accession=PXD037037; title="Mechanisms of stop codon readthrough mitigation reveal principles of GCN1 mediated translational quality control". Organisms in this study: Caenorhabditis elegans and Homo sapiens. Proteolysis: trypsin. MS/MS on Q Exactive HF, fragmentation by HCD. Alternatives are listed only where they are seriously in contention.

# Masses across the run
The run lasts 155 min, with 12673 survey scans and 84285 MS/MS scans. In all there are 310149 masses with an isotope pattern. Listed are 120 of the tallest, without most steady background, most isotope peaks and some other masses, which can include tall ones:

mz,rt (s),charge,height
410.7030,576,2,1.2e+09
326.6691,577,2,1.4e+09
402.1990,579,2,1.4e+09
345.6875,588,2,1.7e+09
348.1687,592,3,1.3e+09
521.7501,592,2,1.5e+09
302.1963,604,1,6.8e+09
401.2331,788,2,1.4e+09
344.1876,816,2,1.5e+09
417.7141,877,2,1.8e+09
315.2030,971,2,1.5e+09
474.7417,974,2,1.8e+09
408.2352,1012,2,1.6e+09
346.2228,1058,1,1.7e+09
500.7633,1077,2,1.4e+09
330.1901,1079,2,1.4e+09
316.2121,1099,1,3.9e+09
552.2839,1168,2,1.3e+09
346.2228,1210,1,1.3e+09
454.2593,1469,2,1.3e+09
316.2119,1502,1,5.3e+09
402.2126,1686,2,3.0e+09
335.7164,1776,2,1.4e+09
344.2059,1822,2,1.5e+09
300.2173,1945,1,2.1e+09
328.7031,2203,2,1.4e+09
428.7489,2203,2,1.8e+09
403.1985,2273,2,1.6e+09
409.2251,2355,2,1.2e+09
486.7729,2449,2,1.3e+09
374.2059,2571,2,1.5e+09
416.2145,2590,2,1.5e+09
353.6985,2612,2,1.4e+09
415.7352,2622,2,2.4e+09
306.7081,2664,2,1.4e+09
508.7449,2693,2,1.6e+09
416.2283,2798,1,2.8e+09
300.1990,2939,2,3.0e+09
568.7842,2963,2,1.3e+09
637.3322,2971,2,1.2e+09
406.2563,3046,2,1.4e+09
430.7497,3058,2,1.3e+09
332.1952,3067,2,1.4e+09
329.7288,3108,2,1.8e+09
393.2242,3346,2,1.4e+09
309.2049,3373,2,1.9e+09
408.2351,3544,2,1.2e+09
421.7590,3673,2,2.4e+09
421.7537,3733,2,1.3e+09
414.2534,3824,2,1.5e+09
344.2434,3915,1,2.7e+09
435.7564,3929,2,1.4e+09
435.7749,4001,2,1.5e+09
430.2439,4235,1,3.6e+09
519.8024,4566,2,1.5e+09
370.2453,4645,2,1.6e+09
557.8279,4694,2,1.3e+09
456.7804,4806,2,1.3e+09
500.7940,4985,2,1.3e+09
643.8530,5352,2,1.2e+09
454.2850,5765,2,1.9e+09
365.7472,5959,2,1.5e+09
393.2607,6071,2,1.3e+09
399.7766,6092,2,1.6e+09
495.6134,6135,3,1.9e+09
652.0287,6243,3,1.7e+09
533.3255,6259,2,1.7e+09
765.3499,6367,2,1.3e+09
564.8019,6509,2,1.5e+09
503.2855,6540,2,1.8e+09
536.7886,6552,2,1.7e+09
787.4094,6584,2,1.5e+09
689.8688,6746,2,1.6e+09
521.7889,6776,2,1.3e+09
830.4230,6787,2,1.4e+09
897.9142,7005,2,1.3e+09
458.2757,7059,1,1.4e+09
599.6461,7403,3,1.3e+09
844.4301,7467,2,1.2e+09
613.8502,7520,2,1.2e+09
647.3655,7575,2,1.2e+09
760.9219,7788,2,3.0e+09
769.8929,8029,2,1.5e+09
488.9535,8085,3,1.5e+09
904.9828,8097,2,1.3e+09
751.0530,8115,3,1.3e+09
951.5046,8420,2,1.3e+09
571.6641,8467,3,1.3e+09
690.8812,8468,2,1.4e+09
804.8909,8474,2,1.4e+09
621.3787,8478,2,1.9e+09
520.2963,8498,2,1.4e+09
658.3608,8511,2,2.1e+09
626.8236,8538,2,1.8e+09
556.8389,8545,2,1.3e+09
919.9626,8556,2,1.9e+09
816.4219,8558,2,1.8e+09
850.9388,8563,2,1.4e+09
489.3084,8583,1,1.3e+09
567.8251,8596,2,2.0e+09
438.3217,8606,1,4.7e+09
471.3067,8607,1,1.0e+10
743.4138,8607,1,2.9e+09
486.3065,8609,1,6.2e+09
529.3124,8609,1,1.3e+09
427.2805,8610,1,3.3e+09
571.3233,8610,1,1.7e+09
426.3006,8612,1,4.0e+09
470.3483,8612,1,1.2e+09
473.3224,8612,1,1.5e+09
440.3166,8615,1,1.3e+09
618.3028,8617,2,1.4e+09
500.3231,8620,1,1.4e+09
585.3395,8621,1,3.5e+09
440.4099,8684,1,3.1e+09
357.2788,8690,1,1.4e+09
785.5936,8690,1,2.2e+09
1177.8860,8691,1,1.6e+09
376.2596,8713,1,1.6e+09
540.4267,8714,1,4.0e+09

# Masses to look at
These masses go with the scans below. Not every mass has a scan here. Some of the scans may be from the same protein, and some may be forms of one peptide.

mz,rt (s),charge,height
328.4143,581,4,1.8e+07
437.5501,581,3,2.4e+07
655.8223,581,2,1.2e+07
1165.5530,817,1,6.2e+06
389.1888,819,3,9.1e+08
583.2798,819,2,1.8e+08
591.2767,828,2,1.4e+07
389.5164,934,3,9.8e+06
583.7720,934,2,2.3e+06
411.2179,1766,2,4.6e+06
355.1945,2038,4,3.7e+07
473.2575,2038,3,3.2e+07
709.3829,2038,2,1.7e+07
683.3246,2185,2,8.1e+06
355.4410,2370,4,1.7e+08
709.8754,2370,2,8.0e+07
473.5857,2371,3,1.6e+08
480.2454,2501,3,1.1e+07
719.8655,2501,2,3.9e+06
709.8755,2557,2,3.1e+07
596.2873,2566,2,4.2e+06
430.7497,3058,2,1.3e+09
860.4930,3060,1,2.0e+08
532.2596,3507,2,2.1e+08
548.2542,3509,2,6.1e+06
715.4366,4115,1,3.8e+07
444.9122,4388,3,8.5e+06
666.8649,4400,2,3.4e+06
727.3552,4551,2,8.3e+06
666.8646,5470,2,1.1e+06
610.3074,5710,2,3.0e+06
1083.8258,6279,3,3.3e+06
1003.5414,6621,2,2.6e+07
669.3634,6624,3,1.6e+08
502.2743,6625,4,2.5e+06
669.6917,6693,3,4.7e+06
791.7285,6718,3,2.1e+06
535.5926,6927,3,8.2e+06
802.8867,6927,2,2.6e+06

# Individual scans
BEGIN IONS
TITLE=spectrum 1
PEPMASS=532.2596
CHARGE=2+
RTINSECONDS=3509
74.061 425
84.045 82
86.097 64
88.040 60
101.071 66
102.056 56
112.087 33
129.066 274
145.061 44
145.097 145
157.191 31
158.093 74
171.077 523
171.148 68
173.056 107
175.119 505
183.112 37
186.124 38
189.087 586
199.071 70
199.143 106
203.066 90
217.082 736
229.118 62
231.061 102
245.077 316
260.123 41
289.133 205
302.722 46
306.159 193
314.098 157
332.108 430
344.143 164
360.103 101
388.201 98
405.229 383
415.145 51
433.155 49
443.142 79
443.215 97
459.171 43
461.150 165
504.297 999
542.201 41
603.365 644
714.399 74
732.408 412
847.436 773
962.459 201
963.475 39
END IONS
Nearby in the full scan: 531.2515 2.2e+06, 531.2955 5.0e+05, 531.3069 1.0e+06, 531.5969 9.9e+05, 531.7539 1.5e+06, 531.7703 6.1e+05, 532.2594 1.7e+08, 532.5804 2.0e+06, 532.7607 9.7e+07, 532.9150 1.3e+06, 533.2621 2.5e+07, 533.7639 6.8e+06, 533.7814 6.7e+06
Likeliest peptide: TDDEVVVMR
Reliability: high
Next best: none in contention
Peak annotations:
* 175.119 = y1
* 306.159 = y2
* 405.229 = y3
* 504.297 = y4
* 603.365 = y5
* 732.408 = y6
* 847.436 = y7
* 962.459 = y8
* 217.082 = b2
* 332.108 = b3
* 461.150 = b4
* 158.093 = y1-NH3
* 289.133 = y2-NH3
* 388.201 = y3-NH3
* 714.399 = y6-H2O
* 199.071 = b2-H2O
* 314.098 = b3-H2O
* 443.142 = b4-H2O
* 74.061 = a1
* 189.087 = a2
* 433.155 = a4
* 171.148 = VV-CO internal
* 199.143 = VV internal
* 203.066 = DD-CO internal
* 229.118 = EV internal
* 231.061 = DD internal
* 245.077 = DE internal
* 344.143 = DEV internal
* 360.103 = DDE internal
* 443.215 = DEVV internal
* 459.171 = DDEV internal
* 84.045 = E-H2O immonium
* 88.040 = D immonium
* 102.056 = E immonium
* 112.087 = R-NH3 immonium

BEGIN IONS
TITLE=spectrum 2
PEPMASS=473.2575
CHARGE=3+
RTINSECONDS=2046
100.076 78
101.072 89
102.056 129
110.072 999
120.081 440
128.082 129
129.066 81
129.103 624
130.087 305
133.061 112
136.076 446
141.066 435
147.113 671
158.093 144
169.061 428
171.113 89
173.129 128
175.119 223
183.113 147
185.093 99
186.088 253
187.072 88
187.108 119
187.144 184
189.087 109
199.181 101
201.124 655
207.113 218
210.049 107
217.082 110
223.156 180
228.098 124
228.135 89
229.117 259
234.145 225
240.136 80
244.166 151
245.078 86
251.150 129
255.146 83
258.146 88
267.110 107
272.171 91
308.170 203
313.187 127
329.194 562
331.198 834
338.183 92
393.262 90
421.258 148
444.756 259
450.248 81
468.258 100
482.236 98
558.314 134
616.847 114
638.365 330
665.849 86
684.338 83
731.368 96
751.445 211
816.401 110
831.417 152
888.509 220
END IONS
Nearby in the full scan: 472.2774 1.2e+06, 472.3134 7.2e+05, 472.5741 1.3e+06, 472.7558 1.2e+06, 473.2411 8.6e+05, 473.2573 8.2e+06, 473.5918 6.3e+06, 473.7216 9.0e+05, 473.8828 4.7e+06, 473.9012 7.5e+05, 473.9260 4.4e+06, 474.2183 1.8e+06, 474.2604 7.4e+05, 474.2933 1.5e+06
Likeliest peptide: ANGSTVHIGIHPSK
Reliability: high
Next best: none in contention
Peak annotations:
* 147.113 = y1
* 234.145 = y2
* 331.198 = y3
* 468.258 = y4
* 638.365 = y6
* 751.445 = y7
* 888.509 = y8
* 444.756 = y8^2+
* 616.847 = y12^2+
* 186.088 = b2
* 129.103 = y1-H2O
* 130.087 = y1-NH3
* 313.187 = y3-H2O
* 450.248 = y4-H2O
* 169.061 = b2-NH3
* 158.093 = a2
* 308.170 = HIG internal
* 338.183 = TVH internal
* 421.258 = HIGI internal
* 110.072 = H immonium

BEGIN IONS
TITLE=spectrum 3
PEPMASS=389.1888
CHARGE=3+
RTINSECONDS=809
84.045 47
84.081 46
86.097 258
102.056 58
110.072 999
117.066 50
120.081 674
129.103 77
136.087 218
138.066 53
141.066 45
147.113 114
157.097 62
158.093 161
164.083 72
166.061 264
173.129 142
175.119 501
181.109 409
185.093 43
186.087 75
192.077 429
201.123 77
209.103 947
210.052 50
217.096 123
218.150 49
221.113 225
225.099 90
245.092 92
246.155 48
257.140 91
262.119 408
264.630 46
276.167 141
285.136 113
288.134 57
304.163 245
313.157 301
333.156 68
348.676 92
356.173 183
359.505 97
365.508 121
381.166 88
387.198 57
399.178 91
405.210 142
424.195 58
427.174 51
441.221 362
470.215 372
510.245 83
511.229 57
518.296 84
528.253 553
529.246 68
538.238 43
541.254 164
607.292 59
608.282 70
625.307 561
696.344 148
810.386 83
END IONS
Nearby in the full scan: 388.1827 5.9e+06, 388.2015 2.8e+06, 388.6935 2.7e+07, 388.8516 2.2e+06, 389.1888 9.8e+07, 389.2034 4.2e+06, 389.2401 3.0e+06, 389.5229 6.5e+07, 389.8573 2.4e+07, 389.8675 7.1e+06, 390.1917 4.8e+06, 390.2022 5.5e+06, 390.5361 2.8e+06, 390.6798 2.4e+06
Likeliest peptide: AHFNAPSHER
Reliability: high
Next best: none in contention
Peak annotations:
* 175.119 = y1
* 304.163 = y2
* 441.221 = y3
* 221.113 = y3^2+
* 528.253 = y4
* 264.630 = y4^2+
* 625.307 = y5
* 313.157 = y5^2+
* 696.344 = y6
* 348.676 = y6^2+
* 810.386 = y7
* 365.508 = y9^3+
* 209.103 = b2
* 356.173 = b3
* 470.215 = b4
* 541.254 = b5
* 158.093 = y1-NH3
* 424.195 = y3-NH3
* 510.245 = y4-H2O
* 511.229 = y4-NH3
* 607.292 = y5-H2O
* 608.282 = y5-NH3
* 181.109 = a2
* 157.097 = PS-CO internal
* 185.093 = PS internal
* 186.087 = NA internal
* 225.099 = SH internal
* 257.140 = HF-CO internal
* 262.119 = FN internal
* 285.136 = HF internal
* 333.156 = FNA internal
* 399.178 = HFN internal
* 84.045 = E-H2O immonium
* 102.056 = E immonium
* 110.072 = H immonium
* 120.081 = F immonium

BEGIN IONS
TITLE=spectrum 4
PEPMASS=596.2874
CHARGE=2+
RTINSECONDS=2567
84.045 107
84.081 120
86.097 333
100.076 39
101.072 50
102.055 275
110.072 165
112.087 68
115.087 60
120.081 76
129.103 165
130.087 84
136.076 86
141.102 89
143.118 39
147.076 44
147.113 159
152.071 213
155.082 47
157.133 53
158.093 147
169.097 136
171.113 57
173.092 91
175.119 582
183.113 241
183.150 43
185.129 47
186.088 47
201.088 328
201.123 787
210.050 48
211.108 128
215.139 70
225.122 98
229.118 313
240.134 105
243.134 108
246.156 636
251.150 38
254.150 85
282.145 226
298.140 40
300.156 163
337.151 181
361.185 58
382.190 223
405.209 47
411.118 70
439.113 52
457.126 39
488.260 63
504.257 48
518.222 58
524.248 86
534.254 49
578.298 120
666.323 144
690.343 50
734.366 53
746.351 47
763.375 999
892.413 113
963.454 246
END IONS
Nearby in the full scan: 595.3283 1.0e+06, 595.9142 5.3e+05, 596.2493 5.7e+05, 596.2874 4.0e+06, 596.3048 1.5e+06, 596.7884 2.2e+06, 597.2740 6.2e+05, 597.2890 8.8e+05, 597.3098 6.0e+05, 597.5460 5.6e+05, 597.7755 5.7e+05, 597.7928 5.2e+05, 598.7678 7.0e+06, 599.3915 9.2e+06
Likeliest peptide: EVAEPAAYDAR
Reliability: high
Next best: none in contention
Peak annotations:
* 175.119 = y1
* 246.156 = y2
* 361.185 = y3
* 524.248 = y4
* 666.323 = y6
* 763.375 = y7
* 382.190 = y7^2+
* 892.413 = y8
* 963.454 = y9
* 229.118 = b2
* 300.156 = b3
* 158.093 = y1-NH3
* 746.351 = y7-NH3
* 211.108 = b2-H2O
* 282.145 = b3-H2O
* 102.055 = a1
* 201.123 = a2
* 141.102 = PA-CO internal
* 143.118 = VA-CO internal
* 169.097 = PA internal
* 171.113 = VA internal
* 173.092 = AE-CO internal
* 201.088 = AE internal
* 240.134 = PAA internal
* 298.140 = AEP internal
* 518.222 = PAAYD internal
* 84.045 = E-H2O immonium
* 112.087 = R-NH3 immonium
* 136.076 = Y immonium

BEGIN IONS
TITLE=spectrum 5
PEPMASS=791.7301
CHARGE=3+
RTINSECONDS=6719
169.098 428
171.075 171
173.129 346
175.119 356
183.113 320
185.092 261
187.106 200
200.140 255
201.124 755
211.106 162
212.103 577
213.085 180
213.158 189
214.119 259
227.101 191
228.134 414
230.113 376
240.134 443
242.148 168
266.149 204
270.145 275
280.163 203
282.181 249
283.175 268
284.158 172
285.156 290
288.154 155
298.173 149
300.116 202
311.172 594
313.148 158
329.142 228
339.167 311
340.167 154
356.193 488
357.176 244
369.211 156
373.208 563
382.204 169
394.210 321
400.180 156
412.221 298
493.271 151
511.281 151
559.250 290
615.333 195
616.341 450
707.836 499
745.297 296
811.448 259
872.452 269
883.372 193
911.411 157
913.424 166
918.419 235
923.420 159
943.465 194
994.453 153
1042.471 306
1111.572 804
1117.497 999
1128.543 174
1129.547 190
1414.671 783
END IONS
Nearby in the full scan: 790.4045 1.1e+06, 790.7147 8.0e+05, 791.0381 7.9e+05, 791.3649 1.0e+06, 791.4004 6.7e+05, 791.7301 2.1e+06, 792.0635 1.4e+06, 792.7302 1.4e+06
Likeliest peptide: AASVTVISTEPSLPHSMYEPEK
Reliability: low
Next best: none in contention
Peak annotations:
* 373.208 = y3
* 187.106 = y3^2+
* 1117.497 = y9
* 559.250 = y9^2+
* 1414.671 = y12
* 707.836 = y12^2+
* 230.113 = b3
* 212.103 = b3-H2O
* 311.172 = b4-H2O
* 412.221 = b5-H2O
* 511.281 = b6-H2O
* 270.145 = SVT-H2O internal
* 280.163 = PSL-H2O internal
* 288.154 = SVT internal
* 298.173 = PSL internal
* 745.297 = PHSMYE internal

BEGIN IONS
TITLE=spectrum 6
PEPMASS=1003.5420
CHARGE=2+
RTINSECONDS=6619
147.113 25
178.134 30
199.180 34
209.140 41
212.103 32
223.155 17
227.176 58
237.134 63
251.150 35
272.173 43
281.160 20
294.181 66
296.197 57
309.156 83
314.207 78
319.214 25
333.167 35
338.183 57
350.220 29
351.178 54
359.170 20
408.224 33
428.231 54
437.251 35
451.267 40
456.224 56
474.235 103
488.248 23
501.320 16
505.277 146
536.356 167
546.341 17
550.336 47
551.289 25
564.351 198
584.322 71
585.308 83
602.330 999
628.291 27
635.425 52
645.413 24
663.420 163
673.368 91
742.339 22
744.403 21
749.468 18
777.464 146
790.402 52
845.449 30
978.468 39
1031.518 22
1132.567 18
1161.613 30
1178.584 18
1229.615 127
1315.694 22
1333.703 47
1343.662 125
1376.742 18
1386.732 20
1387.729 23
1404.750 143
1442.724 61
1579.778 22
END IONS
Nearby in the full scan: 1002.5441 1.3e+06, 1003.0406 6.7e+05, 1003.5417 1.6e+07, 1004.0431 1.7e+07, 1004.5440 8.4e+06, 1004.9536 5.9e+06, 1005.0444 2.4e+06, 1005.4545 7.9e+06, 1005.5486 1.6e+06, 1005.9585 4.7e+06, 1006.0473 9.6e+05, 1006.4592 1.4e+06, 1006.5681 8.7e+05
Likeliest peptide: ILSLHVNPTGETAAPPNFK
Reliability: high
Next best: none in contention
Peak annotations:
* 147.113 = y1
* 294.181 = y2
* 408.224 = y3
* 505.277 = y4
* 602.330 = y5
* 673.368 = y6
* 744.403 = y7
* 845.449 = y8
* 1031.518 = y10
* 1132.567 = y11
* 1229.615 = y12
* 1343.662 = y13
* 1442.724 = y14
* 1579.778 = y15
* 790.402 = y15^2+
* 227.176 = b2
* 314.207 = b3
* 564.351 = b5
* 663.420 = b6
* 777.464 = b7
* 1333.703 = b13
* 1404.750 = b14
* 488.248 = y4-NH3
* 585.308 = y5-NH3
* 296.197 = b3-H2O
* 546.341 = b5-H2O
* 645.413 = b6-H2O
* 1315.694 = b13-H2O
* 1386.732 = b14-H2O
* 1387.729 = b14-NH3
* 199.180 = a2
* 536.356 = a5
* 635.425 = a6
* 749.468 = a7
* 209.140 = HV-CO internal
* 212.103 = NP internal
* 223.155 = LH-CO internal
* 237.134 = HV internal
* 251.150 = LH internal
* 309.156 = PPN internal
* 338.183 = SLH internal
* 350.220 = LHV internal
* 351.178 = HVN internal
* 359.170 = PNF internal
* 437.251 = SLHV internal
* 451.267 = LSLH internal
* 456.224 = PPNF internal

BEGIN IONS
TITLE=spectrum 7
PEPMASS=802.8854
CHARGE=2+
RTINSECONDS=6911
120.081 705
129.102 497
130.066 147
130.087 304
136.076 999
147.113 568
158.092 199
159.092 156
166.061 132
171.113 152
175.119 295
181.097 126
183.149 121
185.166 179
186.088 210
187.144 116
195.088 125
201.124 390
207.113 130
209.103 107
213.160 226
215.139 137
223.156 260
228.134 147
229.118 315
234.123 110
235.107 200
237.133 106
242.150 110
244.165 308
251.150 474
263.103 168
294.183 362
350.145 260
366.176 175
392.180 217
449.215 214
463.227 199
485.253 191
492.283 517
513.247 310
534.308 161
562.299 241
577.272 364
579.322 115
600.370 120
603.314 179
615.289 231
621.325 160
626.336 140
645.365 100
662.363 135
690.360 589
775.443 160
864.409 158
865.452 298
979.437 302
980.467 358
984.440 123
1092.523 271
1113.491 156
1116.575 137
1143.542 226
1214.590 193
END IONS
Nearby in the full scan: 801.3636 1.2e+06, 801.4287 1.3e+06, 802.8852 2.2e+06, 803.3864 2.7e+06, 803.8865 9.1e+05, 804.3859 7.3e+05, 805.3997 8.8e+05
Likeliest peptide: FDIHLDAGDEPTFK
Reliability: high
Next best: none in contention
Peak annotations:
* 147.113 = y1
* 294.183 = y2
* 492.283 = y4
* 621.325 = y5
* 864.409 = y8
* 979.437 = y9
* 1092.523 = y10
* 615.289 = y11^2+
* 263.103 = b2
* 513.247 = b4
* 626.336 = b5
* 984.440 = b9
* 1113.491 = b10
* 129.102 = y1-H2O
* 130.087 = y1-NH3
* 603.314 = y5-H2O
* 235.107 = a2
* 485.253 = a4
* 366.176 = DIH internal
* 120.081 = F immonium

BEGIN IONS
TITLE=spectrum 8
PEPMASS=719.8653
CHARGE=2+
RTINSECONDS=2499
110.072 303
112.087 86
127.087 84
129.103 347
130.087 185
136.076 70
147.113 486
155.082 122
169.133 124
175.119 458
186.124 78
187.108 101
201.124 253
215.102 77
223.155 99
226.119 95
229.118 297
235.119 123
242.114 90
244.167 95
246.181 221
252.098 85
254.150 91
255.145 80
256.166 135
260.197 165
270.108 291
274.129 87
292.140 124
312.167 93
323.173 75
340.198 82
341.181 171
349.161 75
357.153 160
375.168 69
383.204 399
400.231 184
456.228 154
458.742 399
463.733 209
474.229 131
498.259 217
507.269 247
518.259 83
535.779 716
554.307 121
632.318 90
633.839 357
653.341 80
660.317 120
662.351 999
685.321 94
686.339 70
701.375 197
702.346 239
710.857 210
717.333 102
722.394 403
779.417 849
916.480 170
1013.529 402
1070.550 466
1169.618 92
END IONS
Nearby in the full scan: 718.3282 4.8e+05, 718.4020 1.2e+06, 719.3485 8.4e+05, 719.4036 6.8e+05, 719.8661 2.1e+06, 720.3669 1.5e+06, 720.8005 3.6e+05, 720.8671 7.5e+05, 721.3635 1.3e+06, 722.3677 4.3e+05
Likeliest peptide: DGPVGPHGPAGPAGPR
Reliability: high
Next best: none in contention
Peak annotations:
* 175.119 = y1
* 400.231 = y4
* 554.307 = y6
* 722.394 = y8
* 779.417 = y9
* 916.480 = y10
* 458.742 = y10^2+
* 1013.529 = y11
* 507.269 = y11^2+
* 1070.550 = y12
* 535.779 = y12^2+
* 1169.618 = y13
* 633.839 = y14^2+
* 662.351 = y15^2+
* 270.108 = b3
* 660.317 = b7
* 717.333 = b8
* 255.145 = y2-NH3
* 312.167 = y3-NH3
* 383.204 = y4-NH3
* 252.098 = b3-H2O
* 242.114 = a3
* 632.318 = a7
* 710.857 = precursor-H2O^2+
* 127.087 = GP-CO internal
* 155.082 = GP internal
* 226.119 = GPA internal
* 235.119 = PH internal
* 254.150 = GPV internal
* 292.140 = GPH internal
* 323.173 = PAGP internal
* 349.161 = GPHG internal
* 110.072 = H immonium
* 112.087 = R-NH3 immonium

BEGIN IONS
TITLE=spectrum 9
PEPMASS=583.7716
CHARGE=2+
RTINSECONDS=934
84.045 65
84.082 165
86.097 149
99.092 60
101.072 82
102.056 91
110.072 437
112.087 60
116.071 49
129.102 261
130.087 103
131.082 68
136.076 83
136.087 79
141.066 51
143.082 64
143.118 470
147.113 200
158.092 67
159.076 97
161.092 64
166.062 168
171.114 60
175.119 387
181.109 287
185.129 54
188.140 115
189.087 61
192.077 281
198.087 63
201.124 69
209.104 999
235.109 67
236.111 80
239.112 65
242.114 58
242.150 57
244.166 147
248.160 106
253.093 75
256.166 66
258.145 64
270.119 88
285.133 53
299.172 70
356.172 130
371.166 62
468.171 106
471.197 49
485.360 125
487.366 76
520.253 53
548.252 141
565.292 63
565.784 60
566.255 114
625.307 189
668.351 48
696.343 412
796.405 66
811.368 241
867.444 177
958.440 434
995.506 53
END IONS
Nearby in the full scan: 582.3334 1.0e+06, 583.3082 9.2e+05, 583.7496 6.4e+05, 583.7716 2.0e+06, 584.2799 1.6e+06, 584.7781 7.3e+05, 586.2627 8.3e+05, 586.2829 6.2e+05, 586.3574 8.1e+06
Relative to scan 3, this peptide measures about 0.98 Da heavier. The peaks in common include that scan's b2, b3, y1, y5 and y6. Moved by the same mass: scan 3's b4 to 471.197, y7 to 811.368.
Likeliest peptide: AHFN(deam)APSHER
Reliability: high
Next best: none in contention
Peak annotations:
* 175.119 = y1
* 625.307 = y5
* 696.343 = y6
* 811.368 = y7
* 958.440 = y8
* 548.252 = y9^2+
* 209.104 = b2
* 356.172 = b3
* 471.197 = b4
* 158.092 = y1-NH3
* 181.109 = a2
* 285.133 = HF internal
* 84.045 = E-H2O immonium
* 102.056 = E immonium
* 110.072 = H immonium
* 112.087 = R-NH3 immonium

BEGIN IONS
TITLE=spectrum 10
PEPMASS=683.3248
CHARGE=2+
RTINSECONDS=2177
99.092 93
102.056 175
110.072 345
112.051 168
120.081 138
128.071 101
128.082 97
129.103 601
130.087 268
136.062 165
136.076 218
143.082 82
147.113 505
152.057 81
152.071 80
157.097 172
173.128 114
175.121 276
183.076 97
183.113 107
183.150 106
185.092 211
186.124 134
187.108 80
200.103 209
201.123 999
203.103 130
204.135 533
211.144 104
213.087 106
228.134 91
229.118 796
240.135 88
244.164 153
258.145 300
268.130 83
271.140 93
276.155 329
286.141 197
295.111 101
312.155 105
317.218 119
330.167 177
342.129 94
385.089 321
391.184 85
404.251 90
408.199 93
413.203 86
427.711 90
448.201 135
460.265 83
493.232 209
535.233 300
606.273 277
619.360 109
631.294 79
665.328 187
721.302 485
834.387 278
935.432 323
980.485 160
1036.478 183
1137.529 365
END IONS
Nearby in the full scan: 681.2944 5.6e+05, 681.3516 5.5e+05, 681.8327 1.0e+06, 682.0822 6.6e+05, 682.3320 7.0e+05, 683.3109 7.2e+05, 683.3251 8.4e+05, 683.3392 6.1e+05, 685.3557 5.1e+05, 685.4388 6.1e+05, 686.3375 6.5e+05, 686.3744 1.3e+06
Likeliest peptide: VETTTIDASGDEK
Reliability: high
Next best: none in contention
Peak annotations:
* 147.113 = y1
* 276.155 = y2
* 391.184 = y3
* 448.201 = y4
* 535.233 = y5
* 606.273 = y6
* 721.302 = y7
* 834.387 = y8
* 935.432 = y9
* 1036.478 = y10
* 1137.529 = y11
* 229.118 = b2
* 330.167 = b3
* 129.103 = y1-H2O
* 130.087 = y1-NH3
* 258.145 = y2-H2O
* 312.155 = b3-H2O
* 413.203 = b4-H2O
* 201.123 = a2
* 185.092 = TT-H2O internal
* 203.103 = TT internal
* 102.056 = E immonium

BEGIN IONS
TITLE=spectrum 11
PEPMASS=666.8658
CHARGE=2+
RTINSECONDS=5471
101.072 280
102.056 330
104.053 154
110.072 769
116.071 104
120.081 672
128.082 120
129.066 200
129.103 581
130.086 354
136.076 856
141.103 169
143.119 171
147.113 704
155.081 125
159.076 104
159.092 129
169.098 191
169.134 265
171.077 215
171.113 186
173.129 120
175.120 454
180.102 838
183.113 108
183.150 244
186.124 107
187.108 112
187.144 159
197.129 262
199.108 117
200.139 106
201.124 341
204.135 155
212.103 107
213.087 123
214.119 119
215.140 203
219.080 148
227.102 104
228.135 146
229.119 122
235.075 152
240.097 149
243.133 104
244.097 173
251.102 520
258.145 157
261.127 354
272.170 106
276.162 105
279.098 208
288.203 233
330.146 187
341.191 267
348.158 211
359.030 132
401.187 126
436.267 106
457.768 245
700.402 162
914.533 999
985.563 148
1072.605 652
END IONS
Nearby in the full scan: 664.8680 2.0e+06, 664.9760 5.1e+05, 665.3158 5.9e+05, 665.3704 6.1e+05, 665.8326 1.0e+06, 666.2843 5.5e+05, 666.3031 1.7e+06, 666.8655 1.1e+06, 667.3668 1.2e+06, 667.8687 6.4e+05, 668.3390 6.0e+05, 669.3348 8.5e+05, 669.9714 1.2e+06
Likeliest peptide: IM(ox)SAPLTK(cm)ELR
Reliability: low
Next best: none in contention
Peak annotations:
* 175.120 = y1
* 288.203 = y2
* 914.533 = y7
* 457.768 = y7^2+
* 985.563 = y8
* 1072.605 = y9
* 261.127 = b2
* 348.158 = b3
* 197.129 = b2-CH4SO
* 330.146 = b3-H2O
* 401.187 = b4-H2O
* 102.056 = E immonium
* 104.053 = M immonium

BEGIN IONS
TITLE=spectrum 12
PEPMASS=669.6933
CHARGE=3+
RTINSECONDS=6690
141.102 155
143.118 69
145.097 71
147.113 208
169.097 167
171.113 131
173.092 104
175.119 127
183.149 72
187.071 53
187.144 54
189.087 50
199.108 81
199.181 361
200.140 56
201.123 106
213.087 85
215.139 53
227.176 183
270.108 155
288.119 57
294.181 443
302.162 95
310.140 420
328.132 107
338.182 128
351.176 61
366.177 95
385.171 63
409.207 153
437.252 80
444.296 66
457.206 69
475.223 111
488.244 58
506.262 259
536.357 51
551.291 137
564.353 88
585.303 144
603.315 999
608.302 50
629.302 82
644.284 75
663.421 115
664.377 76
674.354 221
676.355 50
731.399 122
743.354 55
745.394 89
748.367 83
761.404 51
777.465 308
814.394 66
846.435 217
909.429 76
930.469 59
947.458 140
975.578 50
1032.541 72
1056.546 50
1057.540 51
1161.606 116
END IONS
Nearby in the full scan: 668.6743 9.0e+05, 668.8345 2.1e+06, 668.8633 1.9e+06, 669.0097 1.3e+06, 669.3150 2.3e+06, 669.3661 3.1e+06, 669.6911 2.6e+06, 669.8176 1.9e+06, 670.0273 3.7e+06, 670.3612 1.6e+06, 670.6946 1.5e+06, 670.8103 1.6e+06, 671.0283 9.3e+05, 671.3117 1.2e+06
Relative to scan 6, the neutral mass is about 0.99 Da heavier. Shared peaks include scan 6's b2, b5, b6, b7, y1 and y2. Shifted by that mass: that scan's y3 to 409.207, y4 to 506.262, y5 to 603.315, y6 to 674.354, y7 to 745.394.
Likeliest peptide: ILSLHVNPTGETAAPPN(deam)FK
Reliability: high
Next best: none in contention
Peak annotations:
* 147.113 = y1
* 294.181 = y2
* 409.207 = y3
* 506.262 = y4
* 603.315 = y5
* 302.162 = y5^2+
* 674.354 = y6
* 745.394 = y7
* 846.435 = y8
* 488.244 = y9^2+
* 227.176 = b2
* 564.353 = b5
* 663.421 = b6
* 777.465 = b7
* 199.181 = a2
* 536.357 = a5
* 141.102 = AP-CO internal
* 145.097 = TA-CO internal
* 169.097 = AP internal
* 171.113 = PT-CO internal
* 173.092 = TA internal
* 187.071 = GE internal
* 199.108 = PT internal
* 201.123 = LS internal
* 213.087 = PN(deam) internal
* 270.108 = TGE-H2O internal
* 288.119 = TGE internal
* 310.140 = PPN(deam) internal
* 338.182 = SLH internal
* 351.176 = HVN internal
* 385.171 = PTGE internal
* 437.252 = SLHV internal
* 457.206 = PPN(deam)F internal

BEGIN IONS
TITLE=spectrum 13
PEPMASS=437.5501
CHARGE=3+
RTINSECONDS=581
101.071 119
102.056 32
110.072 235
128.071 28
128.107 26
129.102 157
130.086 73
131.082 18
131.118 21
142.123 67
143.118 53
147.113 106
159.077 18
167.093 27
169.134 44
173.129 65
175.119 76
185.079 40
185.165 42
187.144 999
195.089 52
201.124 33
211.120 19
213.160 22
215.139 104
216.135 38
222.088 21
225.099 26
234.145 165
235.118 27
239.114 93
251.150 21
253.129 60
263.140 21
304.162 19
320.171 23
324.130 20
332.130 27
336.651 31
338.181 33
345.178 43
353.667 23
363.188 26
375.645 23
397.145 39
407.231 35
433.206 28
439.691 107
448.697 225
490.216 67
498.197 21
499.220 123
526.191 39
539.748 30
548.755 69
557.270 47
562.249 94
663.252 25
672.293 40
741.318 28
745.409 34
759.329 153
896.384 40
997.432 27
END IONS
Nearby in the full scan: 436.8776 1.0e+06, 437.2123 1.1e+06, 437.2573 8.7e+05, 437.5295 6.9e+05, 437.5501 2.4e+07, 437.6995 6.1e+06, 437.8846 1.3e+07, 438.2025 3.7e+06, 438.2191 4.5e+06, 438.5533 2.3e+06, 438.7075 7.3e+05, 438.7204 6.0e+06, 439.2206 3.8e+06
Likeliest peptide: TIVTHSDGHESK
Reliability: high
Next best: none in contention
Peak annotations:
* 147.113 = y1
* 234.145 = y2
* 363.188 = y3
* 557.270 = y5
* 672.293 = y6
* 336.651 = y6^2+
* 759.329 = y7
* 896.384 = y8
* 448.697 = y8^2+
* 997.432 = y9
* 499.220 = y9^2+
* 548.755 = y10^2+
* 215.139 = b2
* 129.102 = y1-H2O
* 130.086 = y1-NH3
* 216.135 = y2-H2O
* 345.178 = y3-H2O
* 741.318 = y7-H2O
* 439.691 = y8-H2O^2+
* 490.216 = y9-H2O^2+
* 539.748 = y10-H2O^2+
* 187.144 = a2
* 167.093 = GH-CO internal
* 173.129 = VT-CO internal
* 185.165 = IV-CO internal
* 195.089 = GH internal
* 201.124 = VT internal
* 211.120 = TH-CO internal
* 213.160 = IV internal
* 225.099 = HS internal
* 239.114 = TH internal
* 320.171 = VTH-H2O internal
* 324.130 = GHE internal
* 338.181 = VTH internal
* 397.145 = HSDG internal
* 102.056 = E immonium
* 110.072 = H immonium

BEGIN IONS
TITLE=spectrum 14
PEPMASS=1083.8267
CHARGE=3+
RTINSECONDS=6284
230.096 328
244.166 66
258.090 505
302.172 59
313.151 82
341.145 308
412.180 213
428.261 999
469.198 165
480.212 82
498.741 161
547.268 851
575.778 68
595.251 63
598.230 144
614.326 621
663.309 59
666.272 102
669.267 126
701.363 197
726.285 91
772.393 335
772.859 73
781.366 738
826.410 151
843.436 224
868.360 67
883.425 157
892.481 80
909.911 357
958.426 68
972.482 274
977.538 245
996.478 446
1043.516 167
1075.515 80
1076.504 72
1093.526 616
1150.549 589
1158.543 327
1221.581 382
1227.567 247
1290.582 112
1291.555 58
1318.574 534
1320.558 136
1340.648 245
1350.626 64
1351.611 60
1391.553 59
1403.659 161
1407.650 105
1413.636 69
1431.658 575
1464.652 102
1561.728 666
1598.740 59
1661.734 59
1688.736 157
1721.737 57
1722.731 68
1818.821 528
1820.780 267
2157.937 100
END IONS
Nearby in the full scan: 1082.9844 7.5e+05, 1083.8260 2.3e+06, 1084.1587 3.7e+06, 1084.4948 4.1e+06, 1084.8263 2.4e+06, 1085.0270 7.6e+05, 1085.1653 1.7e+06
Likeliest peptide: SLTYVHAAEADC(cam)IPC(cam)PGGEAGPP(ox)GPDGEPGVR
Reliability: fairly high
Next best: none in contention
Peak annotations:
* 428.261 = y4
* 614.326 = y6
* 826.410 = y8
* 883.425 = y9
* 996.478 = y10
* 498.741 = y10^2+
* 1093.526 = y11
* 547.268 = y11^2+
* 1150.549 = y12
* 575.778 = y12^2+
* 1221.581 = y13
* 1350.626 = y14
* 1407.650 = y15
* 1561.728 = y17
* 781.366 = y17^2+
* 1818.821 = y19
* 909.911 = y19^2+
* 302.172 = b3
* 701.363 = b6
* 772.393 = b7
* 843.436 = b8
* 972.482 = b9
* 1043.516 = b10
* 1158.543 = b11
* 1318.574 = b12
* 1431.658 = b13
* 1688.736 = b15
* 1075.515 = y11-H2O
* 1076.504 = y11-NH3
* 772.859 = y17-NH3^2+
* 1413.636 = b13-H2O
* 1290.582 = a12
* 1403.659 = a13
* 230.096 = PC(cam)-CO internal
* 258.090 = PC(cam) internal
* 341.145 = PGGE internal
* 412.180 = PGGEA internal
* 480.212 = PP(ox)GPD internal
* 598.230 = PC(cam)PGGE internal

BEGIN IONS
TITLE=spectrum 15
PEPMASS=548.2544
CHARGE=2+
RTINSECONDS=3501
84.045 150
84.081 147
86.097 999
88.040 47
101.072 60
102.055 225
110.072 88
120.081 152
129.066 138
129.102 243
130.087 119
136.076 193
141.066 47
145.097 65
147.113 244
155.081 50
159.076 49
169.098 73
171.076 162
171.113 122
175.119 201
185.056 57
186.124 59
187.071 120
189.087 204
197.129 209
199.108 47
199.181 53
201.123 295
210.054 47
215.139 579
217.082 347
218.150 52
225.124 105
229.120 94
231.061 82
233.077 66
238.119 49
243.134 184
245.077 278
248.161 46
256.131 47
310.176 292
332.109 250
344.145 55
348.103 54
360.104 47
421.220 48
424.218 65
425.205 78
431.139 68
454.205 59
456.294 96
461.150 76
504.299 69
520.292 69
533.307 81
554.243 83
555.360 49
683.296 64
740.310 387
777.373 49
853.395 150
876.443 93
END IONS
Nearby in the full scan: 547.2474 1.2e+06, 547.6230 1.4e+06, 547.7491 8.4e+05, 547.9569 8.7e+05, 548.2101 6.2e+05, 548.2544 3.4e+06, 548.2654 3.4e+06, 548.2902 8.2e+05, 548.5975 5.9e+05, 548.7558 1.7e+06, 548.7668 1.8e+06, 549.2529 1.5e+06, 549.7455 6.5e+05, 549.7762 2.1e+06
Likeliest peptide: TDDEVVVM(diox)R
Reliability: very low
Next best: none in contention
Peak annotations:
* 175.119 = y1
* 217.082 = b2
* 332.109 = b3
* 461.150 = b4
* 189.087 = a2
* 84.045 = E-H2O immonium
* 88.040 = D immonium
* 102.055 = E immonium

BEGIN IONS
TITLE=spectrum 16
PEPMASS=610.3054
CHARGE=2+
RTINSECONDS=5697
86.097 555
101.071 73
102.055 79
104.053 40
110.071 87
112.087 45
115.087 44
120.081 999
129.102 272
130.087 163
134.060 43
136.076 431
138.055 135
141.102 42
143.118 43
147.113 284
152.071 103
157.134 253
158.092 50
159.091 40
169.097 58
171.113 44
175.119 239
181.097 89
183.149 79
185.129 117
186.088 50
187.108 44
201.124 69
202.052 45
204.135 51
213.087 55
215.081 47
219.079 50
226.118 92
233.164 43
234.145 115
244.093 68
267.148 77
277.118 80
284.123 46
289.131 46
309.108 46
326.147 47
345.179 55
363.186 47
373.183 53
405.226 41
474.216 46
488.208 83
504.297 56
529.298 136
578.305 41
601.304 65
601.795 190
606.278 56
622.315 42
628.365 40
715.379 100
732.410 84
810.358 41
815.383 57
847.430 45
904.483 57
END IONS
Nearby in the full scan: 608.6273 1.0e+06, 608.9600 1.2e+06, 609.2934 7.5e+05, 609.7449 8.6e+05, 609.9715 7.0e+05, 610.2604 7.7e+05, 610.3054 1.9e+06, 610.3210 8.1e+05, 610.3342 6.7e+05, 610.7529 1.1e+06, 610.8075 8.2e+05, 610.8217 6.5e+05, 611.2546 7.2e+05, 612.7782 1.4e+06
Against scan 1, this peptide measures about 156.09 Da heavier. Shared peaks include scan 1's y1, y3, y4, y6 and y7. Shifted by that mass: that scan's b2 to 373.183 (b3 here), b3 to 488.208 (b4 here).
Likeliest peptide: RTDDEVVVMR
Reliability: fairly high
Next best: none in contention
Peak annotations:
* 175.119 = y1
* 405.226 = y3
* 504.297 = y4
* 732.410 = y6
* 847.430 = y7
* 373.183 = b3
* 488.208 = b4
* 815.383 = b7
* 158.092 = y1-NH3
* 289.131 = y2-NH3
* 715.379 = y6-NH3
* 601.304 = precursor-H2O^2+
* 601.795 = precursor-NH3^2+
* 102.055 = E immonium
* 104.053 = M immonium
* 112.087 = R-NH3 immonium

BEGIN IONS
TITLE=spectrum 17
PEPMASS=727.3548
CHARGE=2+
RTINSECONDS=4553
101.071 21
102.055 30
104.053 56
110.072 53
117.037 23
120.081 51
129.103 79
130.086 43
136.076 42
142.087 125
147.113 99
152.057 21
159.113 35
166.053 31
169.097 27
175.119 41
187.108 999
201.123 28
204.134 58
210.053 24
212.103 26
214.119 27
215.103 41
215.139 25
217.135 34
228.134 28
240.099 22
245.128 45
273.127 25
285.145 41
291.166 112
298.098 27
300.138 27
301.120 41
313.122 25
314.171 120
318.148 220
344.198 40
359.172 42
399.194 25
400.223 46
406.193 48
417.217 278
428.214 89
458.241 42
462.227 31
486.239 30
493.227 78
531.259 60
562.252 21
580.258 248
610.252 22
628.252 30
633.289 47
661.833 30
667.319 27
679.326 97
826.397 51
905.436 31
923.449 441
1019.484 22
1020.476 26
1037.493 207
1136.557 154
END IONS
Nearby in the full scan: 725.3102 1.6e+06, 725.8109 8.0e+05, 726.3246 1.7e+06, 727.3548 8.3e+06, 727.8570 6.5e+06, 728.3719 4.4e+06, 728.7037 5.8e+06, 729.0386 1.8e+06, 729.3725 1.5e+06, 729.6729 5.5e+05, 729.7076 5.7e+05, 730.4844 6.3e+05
Likeliest peptide: (ac)-M(ox)KVNPFVSSDSGK
Reliability: medium
Next best: M(ox)K(ac)VNPFVSSDSGK (very low)
Peak annotations for the first candidate:
* 147.113 = y1
* 204.134 = y2
* 291.166 = y3
* 406.193 = y4
* 493.227 = y5
* 580.258 = y6
* 679.326 = y7
* 826.397 = y8
* 923.449 = y9
* 462.227 = y9^2+
* 1037.493 = y10
* 1136.557 = y11
* 318.148 = b2
* 417.217 = b3
* 531.259 = b4
* 129.103 = y1-H2O
* 130.086 = y1-NH3
* 187.108 = y2-NH3
* 562.252 = y6-H2O
* 905.436 = y9-H2O
* 1019.484 = y10-H2O
* 300.138 = b2-H2O
* 301.120 = b2-NH3
* 212.103 = NP internal
* 214.119 = VN internal
* 217.135 = PF-CO internal
* 245.128 = PF internal
* 344.198 = PFV internal
* 359.172 = NPF internal
* 458.241 = VNPF internal
* 633.289 = PFVSSD internal
* 104.053 = M immonium
* 120.081 = F immonium

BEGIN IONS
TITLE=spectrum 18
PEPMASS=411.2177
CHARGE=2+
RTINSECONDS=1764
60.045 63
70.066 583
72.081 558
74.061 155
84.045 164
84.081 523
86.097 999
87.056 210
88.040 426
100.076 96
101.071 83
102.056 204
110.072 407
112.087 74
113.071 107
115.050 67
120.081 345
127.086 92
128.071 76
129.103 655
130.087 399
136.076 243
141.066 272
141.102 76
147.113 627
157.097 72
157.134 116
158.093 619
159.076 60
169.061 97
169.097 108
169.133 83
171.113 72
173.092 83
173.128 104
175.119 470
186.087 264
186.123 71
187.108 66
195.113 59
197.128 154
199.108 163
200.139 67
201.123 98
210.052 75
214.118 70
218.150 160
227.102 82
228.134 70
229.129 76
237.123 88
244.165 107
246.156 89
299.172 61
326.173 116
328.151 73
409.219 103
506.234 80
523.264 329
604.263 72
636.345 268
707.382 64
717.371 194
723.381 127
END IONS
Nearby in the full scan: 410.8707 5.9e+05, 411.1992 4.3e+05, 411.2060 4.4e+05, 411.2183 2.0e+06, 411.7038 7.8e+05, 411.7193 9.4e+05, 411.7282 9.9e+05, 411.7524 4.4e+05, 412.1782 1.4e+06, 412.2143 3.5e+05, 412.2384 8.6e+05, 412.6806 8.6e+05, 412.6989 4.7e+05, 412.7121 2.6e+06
Likeliest peptide: NALNYAR
Reliability: high
Next best: none in contention
Peak annotations:
* 175.119 = y1
* 246.156 = y2
* 409.219 = y3
* 523.264 = y4
* 636.345 = y5
* 707.382 = y6
* 186.087 = b2
* 299.172 = b3
* 229.129 = y2-NH3
* 506.234 = y4-NH3
* 169.061 = b2-NH3
* 87.056 = a1
* 158.093 = a2
* 86.097 = L/I immonium
* 112.087 = R-NH3 immonium
* 136.076 = Y immonium

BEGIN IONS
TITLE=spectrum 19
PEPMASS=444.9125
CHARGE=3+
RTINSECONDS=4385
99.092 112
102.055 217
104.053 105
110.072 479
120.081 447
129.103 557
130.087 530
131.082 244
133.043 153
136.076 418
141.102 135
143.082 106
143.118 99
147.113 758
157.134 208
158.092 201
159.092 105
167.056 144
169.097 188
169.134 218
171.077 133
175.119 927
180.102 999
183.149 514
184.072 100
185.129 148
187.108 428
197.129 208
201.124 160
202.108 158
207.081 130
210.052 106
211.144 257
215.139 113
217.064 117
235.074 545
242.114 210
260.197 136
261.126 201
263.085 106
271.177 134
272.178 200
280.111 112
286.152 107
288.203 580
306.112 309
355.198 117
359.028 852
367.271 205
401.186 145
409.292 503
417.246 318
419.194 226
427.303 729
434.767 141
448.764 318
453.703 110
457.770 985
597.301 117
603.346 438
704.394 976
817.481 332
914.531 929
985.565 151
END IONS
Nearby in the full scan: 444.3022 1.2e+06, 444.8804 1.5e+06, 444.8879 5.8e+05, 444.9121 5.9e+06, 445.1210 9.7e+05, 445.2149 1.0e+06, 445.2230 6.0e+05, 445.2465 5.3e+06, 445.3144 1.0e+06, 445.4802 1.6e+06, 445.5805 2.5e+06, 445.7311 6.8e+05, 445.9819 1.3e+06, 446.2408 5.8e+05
Likeliest peptide: IM(ox)SAPLTK(cm)ELR
Reliability: medium
Next best: none in contention
Peak annotations:
* 175.119 = y1
* 288.203 = y2
* 417.246 = y3
* 603.346 = y4
* 704.394 = y5
* 817.481 = y6
* 914.531 = y7
* 457.770 = y7^2+
* 985.565 = y8
* 261.126 = b2
* 419.194 = b4
* 158.092 = y1-NH3
* 271.177 = y2-NH3
* 448.764 = y7-H2O^2+
* 197.129 = b2-CH4SO
* 355.198 = b4-CH4SO
* 401.186 = b4-H2O
* 306.112 = M(ox)SA internal
* 102.055 = E immonium
* 104.053 = M immonium

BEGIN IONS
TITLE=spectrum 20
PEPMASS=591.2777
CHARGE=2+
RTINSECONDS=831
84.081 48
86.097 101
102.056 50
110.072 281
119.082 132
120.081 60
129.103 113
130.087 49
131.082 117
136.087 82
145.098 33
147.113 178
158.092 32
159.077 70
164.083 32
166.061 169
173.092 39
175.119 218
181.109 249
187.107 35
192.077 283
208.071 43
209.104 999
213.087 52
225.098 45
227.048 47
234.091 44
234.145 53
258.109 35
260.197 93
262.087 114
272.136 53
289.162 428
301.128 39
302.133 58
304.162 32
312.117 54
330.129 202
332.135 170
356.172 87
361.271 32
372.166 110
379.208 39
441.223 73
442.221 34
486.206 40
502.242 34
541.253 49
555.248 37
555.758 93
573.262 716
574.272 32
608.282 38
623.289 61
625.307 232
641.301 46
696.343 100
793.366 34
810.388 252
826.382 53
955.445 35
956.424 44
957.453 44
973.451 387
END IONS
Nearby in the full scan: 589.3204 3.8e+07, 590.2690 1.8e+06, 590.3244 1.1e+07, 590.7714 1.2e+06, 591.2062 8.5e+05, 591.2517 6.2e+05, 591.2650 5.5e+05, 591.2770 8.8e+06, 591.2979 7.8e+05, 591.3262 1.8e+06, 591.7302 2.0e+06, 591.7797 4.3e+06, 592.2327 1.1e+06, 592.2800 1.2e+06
Likeliest peptide: no confident match

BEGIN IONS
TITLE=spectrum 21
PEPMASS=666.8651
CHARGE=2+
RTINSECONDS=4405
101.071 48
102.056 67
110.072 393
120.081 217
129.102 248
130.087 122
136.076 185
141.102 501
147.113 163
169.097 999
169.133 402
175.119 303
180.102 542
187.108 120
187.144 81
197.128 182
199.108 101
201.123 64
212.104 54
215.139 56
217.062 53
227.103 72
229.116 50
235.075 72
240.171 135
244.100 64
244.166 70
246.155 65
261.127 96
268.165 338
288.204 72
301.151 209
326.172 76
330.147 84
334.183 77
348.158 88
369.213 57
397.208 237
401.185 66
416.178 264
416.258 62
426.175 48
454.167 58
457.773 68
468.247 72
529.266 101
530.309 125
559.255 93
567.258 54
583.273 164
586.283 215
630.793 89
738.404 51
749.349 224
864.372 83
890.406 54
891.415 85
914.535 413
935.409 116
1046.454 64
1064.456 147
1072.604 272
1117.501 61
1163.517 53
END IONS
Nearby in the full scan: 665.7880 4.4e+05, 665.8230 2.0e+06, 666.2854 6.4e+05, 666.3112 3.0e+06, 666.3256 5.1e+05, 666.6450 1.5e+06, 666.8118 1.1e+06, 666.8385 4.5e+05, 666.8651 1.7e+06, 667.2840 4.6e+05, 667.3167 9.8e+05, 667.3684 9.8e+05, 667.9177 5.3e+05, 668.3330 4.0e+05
Likeliest peptide: IM(ox)SAPLTK(cm)ELR
Reliability: very low
Next best: none in contention
Peak annotations:
* 175.119 = y1
* 288.204 = y2
* 914.535 = y7
* 457.773 = y7^2+
* 1072.604 = y9
* 261.127 = b2
* 348.158 = b3
* 197.128 = b2-CH4SO
* 330.147 = b3-H2O
* 401.185 = b4-H2O
* 102.056 = E immonium

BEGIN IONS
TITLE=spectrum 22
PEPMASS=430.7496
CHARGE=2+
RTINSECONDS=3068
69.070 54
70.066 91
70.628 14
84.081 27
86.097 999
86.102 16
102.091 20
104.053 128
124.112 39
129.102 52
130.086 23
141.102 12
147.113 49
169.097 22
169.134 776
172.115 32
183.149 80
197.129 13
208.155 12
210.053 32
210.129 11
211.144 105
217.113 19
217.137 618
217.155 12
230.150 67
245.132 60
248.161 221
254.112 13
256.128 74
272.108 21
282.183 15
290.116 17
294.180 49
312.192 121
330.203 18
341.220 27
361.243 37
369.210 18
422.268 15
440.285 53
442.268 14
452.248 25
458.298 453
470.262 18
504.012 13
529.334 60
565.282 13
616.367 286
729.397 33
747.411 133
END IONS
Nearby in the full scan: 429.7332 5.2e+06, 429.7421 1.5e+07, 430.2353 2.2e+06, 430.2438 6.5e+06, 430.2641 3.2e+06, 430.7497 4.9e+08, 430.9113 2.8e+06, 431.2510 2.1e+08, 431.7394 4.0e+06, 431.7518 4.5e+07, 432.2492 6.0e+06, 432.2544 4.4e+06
Likeliest peptide: IMSAPLTK
Reliability: high
Next best: none in contention
Peak annotations:
* 147.113 = y1
* 248.161 = y2
* 361.243 = y3
* 458.298 = y4
* 529.334 = y5
* 616.367 = y6
* 747.411 = y7
* 245.132 = b2
* 129.102 = y1-H2O
* 130.086 = y1-NH3
* 230.150 = y2-H2O
* 440.285 = y4-H2O
* 729.397 = y7-H2O
* 217.137 = a2
* 141.102 = AP-CO internal
* 169.097 = AP internal
* 183.149 = PL-CO internal
* 211.144 = PL internal
* 256.128 = SAP internal
* 272.108 = MSA-H2O internal
* 282.183 = APL internal
* 290.116 = MSA internal
* 294.180 = PLT-H2O internal
* 312.192 = PLT internal
* 70.066 = P immonium
* 84.081 = K-NH3 immonium
* 86.097 = L/I immonium
* 104.053 = M immonium

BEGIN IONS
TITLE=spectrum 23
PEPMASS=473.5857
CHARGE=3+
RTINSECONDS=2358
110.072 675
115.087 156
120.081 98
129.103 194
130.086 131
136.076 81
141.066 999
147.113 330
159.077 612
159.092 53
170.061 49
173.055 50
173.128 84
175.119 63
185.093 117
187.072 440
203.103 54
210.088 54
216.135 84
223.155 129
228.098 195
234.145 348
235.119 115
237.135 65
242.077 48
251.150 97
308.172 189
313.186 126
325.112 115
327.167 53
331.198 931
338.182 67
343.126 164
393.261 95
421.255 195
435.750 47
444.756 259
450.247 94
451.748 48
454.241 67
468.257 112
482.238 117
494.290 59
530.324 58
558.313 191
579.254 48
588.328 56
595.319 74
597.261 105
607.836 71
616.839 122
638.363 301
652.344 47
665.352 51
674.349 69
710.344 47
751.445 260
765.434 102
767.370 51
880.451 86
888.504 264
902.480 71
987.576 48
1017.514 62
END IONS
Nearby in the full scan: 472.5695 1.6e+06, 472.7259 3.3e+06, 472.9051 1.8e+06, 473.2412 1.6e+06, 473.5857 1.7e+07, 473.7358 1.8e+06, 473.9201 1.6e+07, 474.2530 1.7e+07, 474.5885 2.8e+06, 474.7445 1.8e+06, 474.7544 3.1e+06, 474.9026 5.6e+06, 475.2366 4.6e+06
Compared with scan 2, this peptide measures about 0.98 Da heavier. The peaks in common include scan 2's y2, y3, y4, y6, y7, y8, y8^2+ and y12^2+. Shifted by that mass: scan 2's b2 to 187.072.
Likeliest peptide: AN(deam)GSTVHIGIHPSK
Reliability: high
Next best: none in contention
Peak annotations:
* 147.113 = y1
* 234.145 = y2
* 331.198 = y3
* 468.257 = y4
* 638.363 = y6
* 751.445 = y7
* 888.504 = y8
* 444.756 = y8^2+
* 987.576 = y9
* 494.290 = y9^2+
* 588.328 = y11^2+
* 616.839 = y12^2+
* 674.349 = y13^2+
* 187.072 = b2
* 129.103 = y1-H2O
* 130.086 = y1-NH3
* 216.135 = y2-H2O
* 313.186 = y3-H2O
* 450.247 = y4-H2O
* 435.750 = y8-H2O^2+
* 607.836 = y12-H2O^2+
* 665.352 = y13-H2O^2+
* 159.077 = a2
* 173.055 = N(deam)G internal
* 185.093 = PS internal
* 223.155 = HI-CO internal
* 235.119 = HP internal
* 237.135 = VH internal
* 251.150 = HI internal
* 308.172 = HIG internal
* 338.182 = TVH internal
* 421.255 = HIGI internal
* 110.072 = H immonium

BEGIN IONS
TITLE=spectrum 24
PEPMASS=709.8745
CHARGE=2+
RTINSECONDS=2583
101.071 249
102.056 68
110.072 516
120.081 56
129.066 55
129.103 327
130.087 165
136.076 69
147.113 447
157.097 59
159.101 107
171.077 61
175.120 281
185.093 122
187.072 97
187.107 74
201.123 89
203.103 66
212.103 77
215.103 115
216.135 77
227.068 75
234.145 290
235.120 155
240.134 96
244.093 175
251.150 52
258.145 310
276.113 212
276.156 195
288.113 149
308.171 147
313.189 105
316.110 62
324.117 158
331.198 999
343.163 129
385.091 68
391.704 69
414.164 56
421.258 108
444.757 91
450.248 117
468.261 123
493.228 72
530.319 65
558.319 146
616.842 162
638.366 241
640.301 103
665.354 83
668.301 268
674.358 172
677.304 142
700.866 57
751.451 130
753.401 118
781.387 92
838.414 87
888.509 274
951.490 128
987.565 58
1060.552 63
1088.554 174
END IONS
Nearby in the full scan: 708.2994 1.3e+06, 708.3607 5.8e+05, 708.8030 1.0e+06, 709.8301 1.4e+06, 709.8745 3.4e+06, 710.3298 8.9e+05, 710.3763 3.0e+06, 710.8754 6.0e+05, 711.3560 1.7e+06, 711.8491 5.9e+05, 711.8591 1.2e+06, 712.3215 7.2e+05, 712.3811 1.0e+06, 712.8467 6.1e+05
The same neutral mass as scan 23, at another charge, but 4 min later. The peaks in common include scan 23's y4, y6, y7, y8, y8^2+, y9, y12^2+ and y13^2+.
Likeliest peptide: AN(deam)GSTVHIGIHPSK
Reliability: high
Next best: none in contention
Peak annotations:
* 147.113 = y1
* 234.145 = y2
* 331.198 = y3
* 468.261 = y4
* 638.366 = y6
* 751.451 = y7
* 888.509 = y8
* 444.757 = y8^2+
* 987.565 = y9
* 616.842 = y12^2+
* 674.358 = y13^2+
* 187.072 = b2
* 244.093 = b3
* 668.301 = b7
* 781.387 = b8
* 838.414 = b9
* 951.490 = b10
* 1088.554 = b11
* 129.103 = y1-H2O
* 130.087 = y1-NH3
* 216.135 = y2-H2O
* 313.189 = y3-H2O
* 450.248 = y4-H2O
* 665.354 = y13-H2O^2+
* 227.068 = b3-NH3
* 414.164 = b5-H2O
* 1060.552 = a11
* 700.866 = precursor-H2O^2+
* 157.097 = PS-CO internal
* 185.093 = PS internal
* 201.123 = TV internal
* 235.120 = HP internal
* 251.150 = HI internal
* 308.171 = HIG internal
* 421.258 = HIGI internal
* 110.072 = H immonium

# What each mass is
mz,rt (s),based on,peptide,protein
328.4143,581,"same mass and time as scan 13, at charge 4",TIVTHSDGHESK,arrd-25
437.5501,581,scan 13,TIVTHSDGHESK,arrd-25
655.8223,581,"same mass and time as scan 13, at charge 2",TIVTHSDGHESK,arrd-25
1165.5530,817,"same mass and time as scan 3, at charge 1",AHFNAPSHER,rpl-26
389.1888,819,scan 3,AHFNAPSHER,rpl-26
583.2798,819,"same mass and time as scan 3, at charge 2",AHFNAPSHER,rpl-26
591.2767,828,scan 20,unknown,-
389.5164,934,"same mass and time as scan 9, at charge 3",AHFN(deam)APSHER,rpl-26
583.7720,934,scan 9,AHFN(deam)APSHER,rpl-26
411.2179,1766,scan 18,NALNYAR,"Delta(3,5)-Delta(2,4)-dienoyl-CoA isomerase, mitochondrial (Q20959)"
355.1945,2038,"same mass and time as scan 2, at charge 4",ANGSTVHIGIHPSK,rpl-26
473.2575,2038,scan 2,ANGSTVHIGIHPSK,rpl-26
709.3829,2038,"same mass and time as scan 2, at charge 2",ANGSTVHIGIHPSK,rpl-26
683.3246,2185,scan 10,VETTTIDASGDEK,arrd-25
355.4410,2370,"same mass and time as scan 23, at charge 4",AN(deam)GSTVHIGIHPSK,rpl-26
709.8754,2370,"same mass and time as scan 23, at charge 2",AN(deam)GSTVHIGIHPSK,rpl-26
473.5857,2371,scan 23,AN(deam)GSTVHIGIHPSK,rpl-26
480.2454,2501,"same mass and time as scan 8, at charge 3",DGPVGPHGPAGPAGPR,col-184
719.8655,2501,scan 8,DGPVGPHGPAGPAGPR,col-184
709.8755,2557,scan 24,AN(deam)GSTVHIGIHPSK,rpl-26
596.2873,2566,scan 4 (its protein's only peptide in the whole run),EVAEPAAYDAR,spe-46 (rests on one peptide)
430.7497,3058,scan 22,IMSAPLTK,rpl-26
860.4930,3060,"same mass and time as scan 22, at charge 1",IMSAPLTK,rpl-26
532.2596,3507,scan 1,TDDEVVVMR,rpl-26
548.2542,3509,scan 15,TDDEVVVM(diox)R (only a guess),"rpl-26, if the peptide is right"
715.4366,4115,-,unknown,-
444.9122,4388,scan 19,IM(ox)SAPLTK(cm)ELR (uncertain),"rpl-26, if the peptide is right"
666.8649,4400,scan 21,IM(ox)SAPLTK(cm)ELR (only a guess),"rpl-26, if the peptide is right"
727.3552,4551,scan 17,(ac)-M(ox)KVNPFVSSDSGK (site uncertain),rpl-26
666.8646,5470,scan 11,IM(ox)SAPLTK(cm)ELR (uncertain),"rpl-26, if the peptide is right"
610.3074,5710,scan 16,RTDDEVVVMR,rpl-26
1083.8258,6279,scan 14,SLTYVHAAEADC(cam)IPC(cam)PGGEAGPP(ox)GPDGEPGVR,col-184
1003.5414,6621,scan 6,ILSLHVNPTGETAAPPNFK,col-184
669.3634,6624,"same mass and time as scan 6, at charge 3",ILSLHVNPTGETAAPPNFK,col-184
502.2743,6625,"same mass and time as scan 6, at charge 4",ILSLHVNPTGETAAPPNFK,col-184
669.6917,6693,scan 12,ILSLHVNPTGETAAPPN(deam)FK,col-184
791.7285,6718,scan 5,AASVTVISTEPSLPHSMYEPEK (uncertain),"arrd-25, if the peptide is right"
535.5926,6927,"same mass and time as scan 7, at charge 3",FDIHLDAGDEPTFK,arrd-25
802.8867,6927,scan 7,FDIHLDAGDEPTFK,arrd-25

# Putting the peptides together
- Scans 1, 2, 3, 9, 16, 17, 22, 23 and 24: 6 peptides of Large ribosomal subunit protein uL24 (rpl-26, Q19869). These scans cover residues 1-13, 17-26, 29-36, 50-59 and 89-102 of its 142 residues. Scans 11, 15, 19 and 21 may belong here too.
- Scans 6, 8, 12 and 14: 3 peptides of Nematode cuticle collagen N-terminal domain-containing protein (col-184, Q19470). These scans cover residues 60-78, 132-163 and 193-208 of its 291 residues.
- Scans 7, 10 and 13: 3 peptides of Arrestin C-terminal-like domain-containing protein (arrd-25, Q17624). These scans cover residues 11-24, 419-430 and 462-474 of its 584 residues. Scan 5 may belong here too.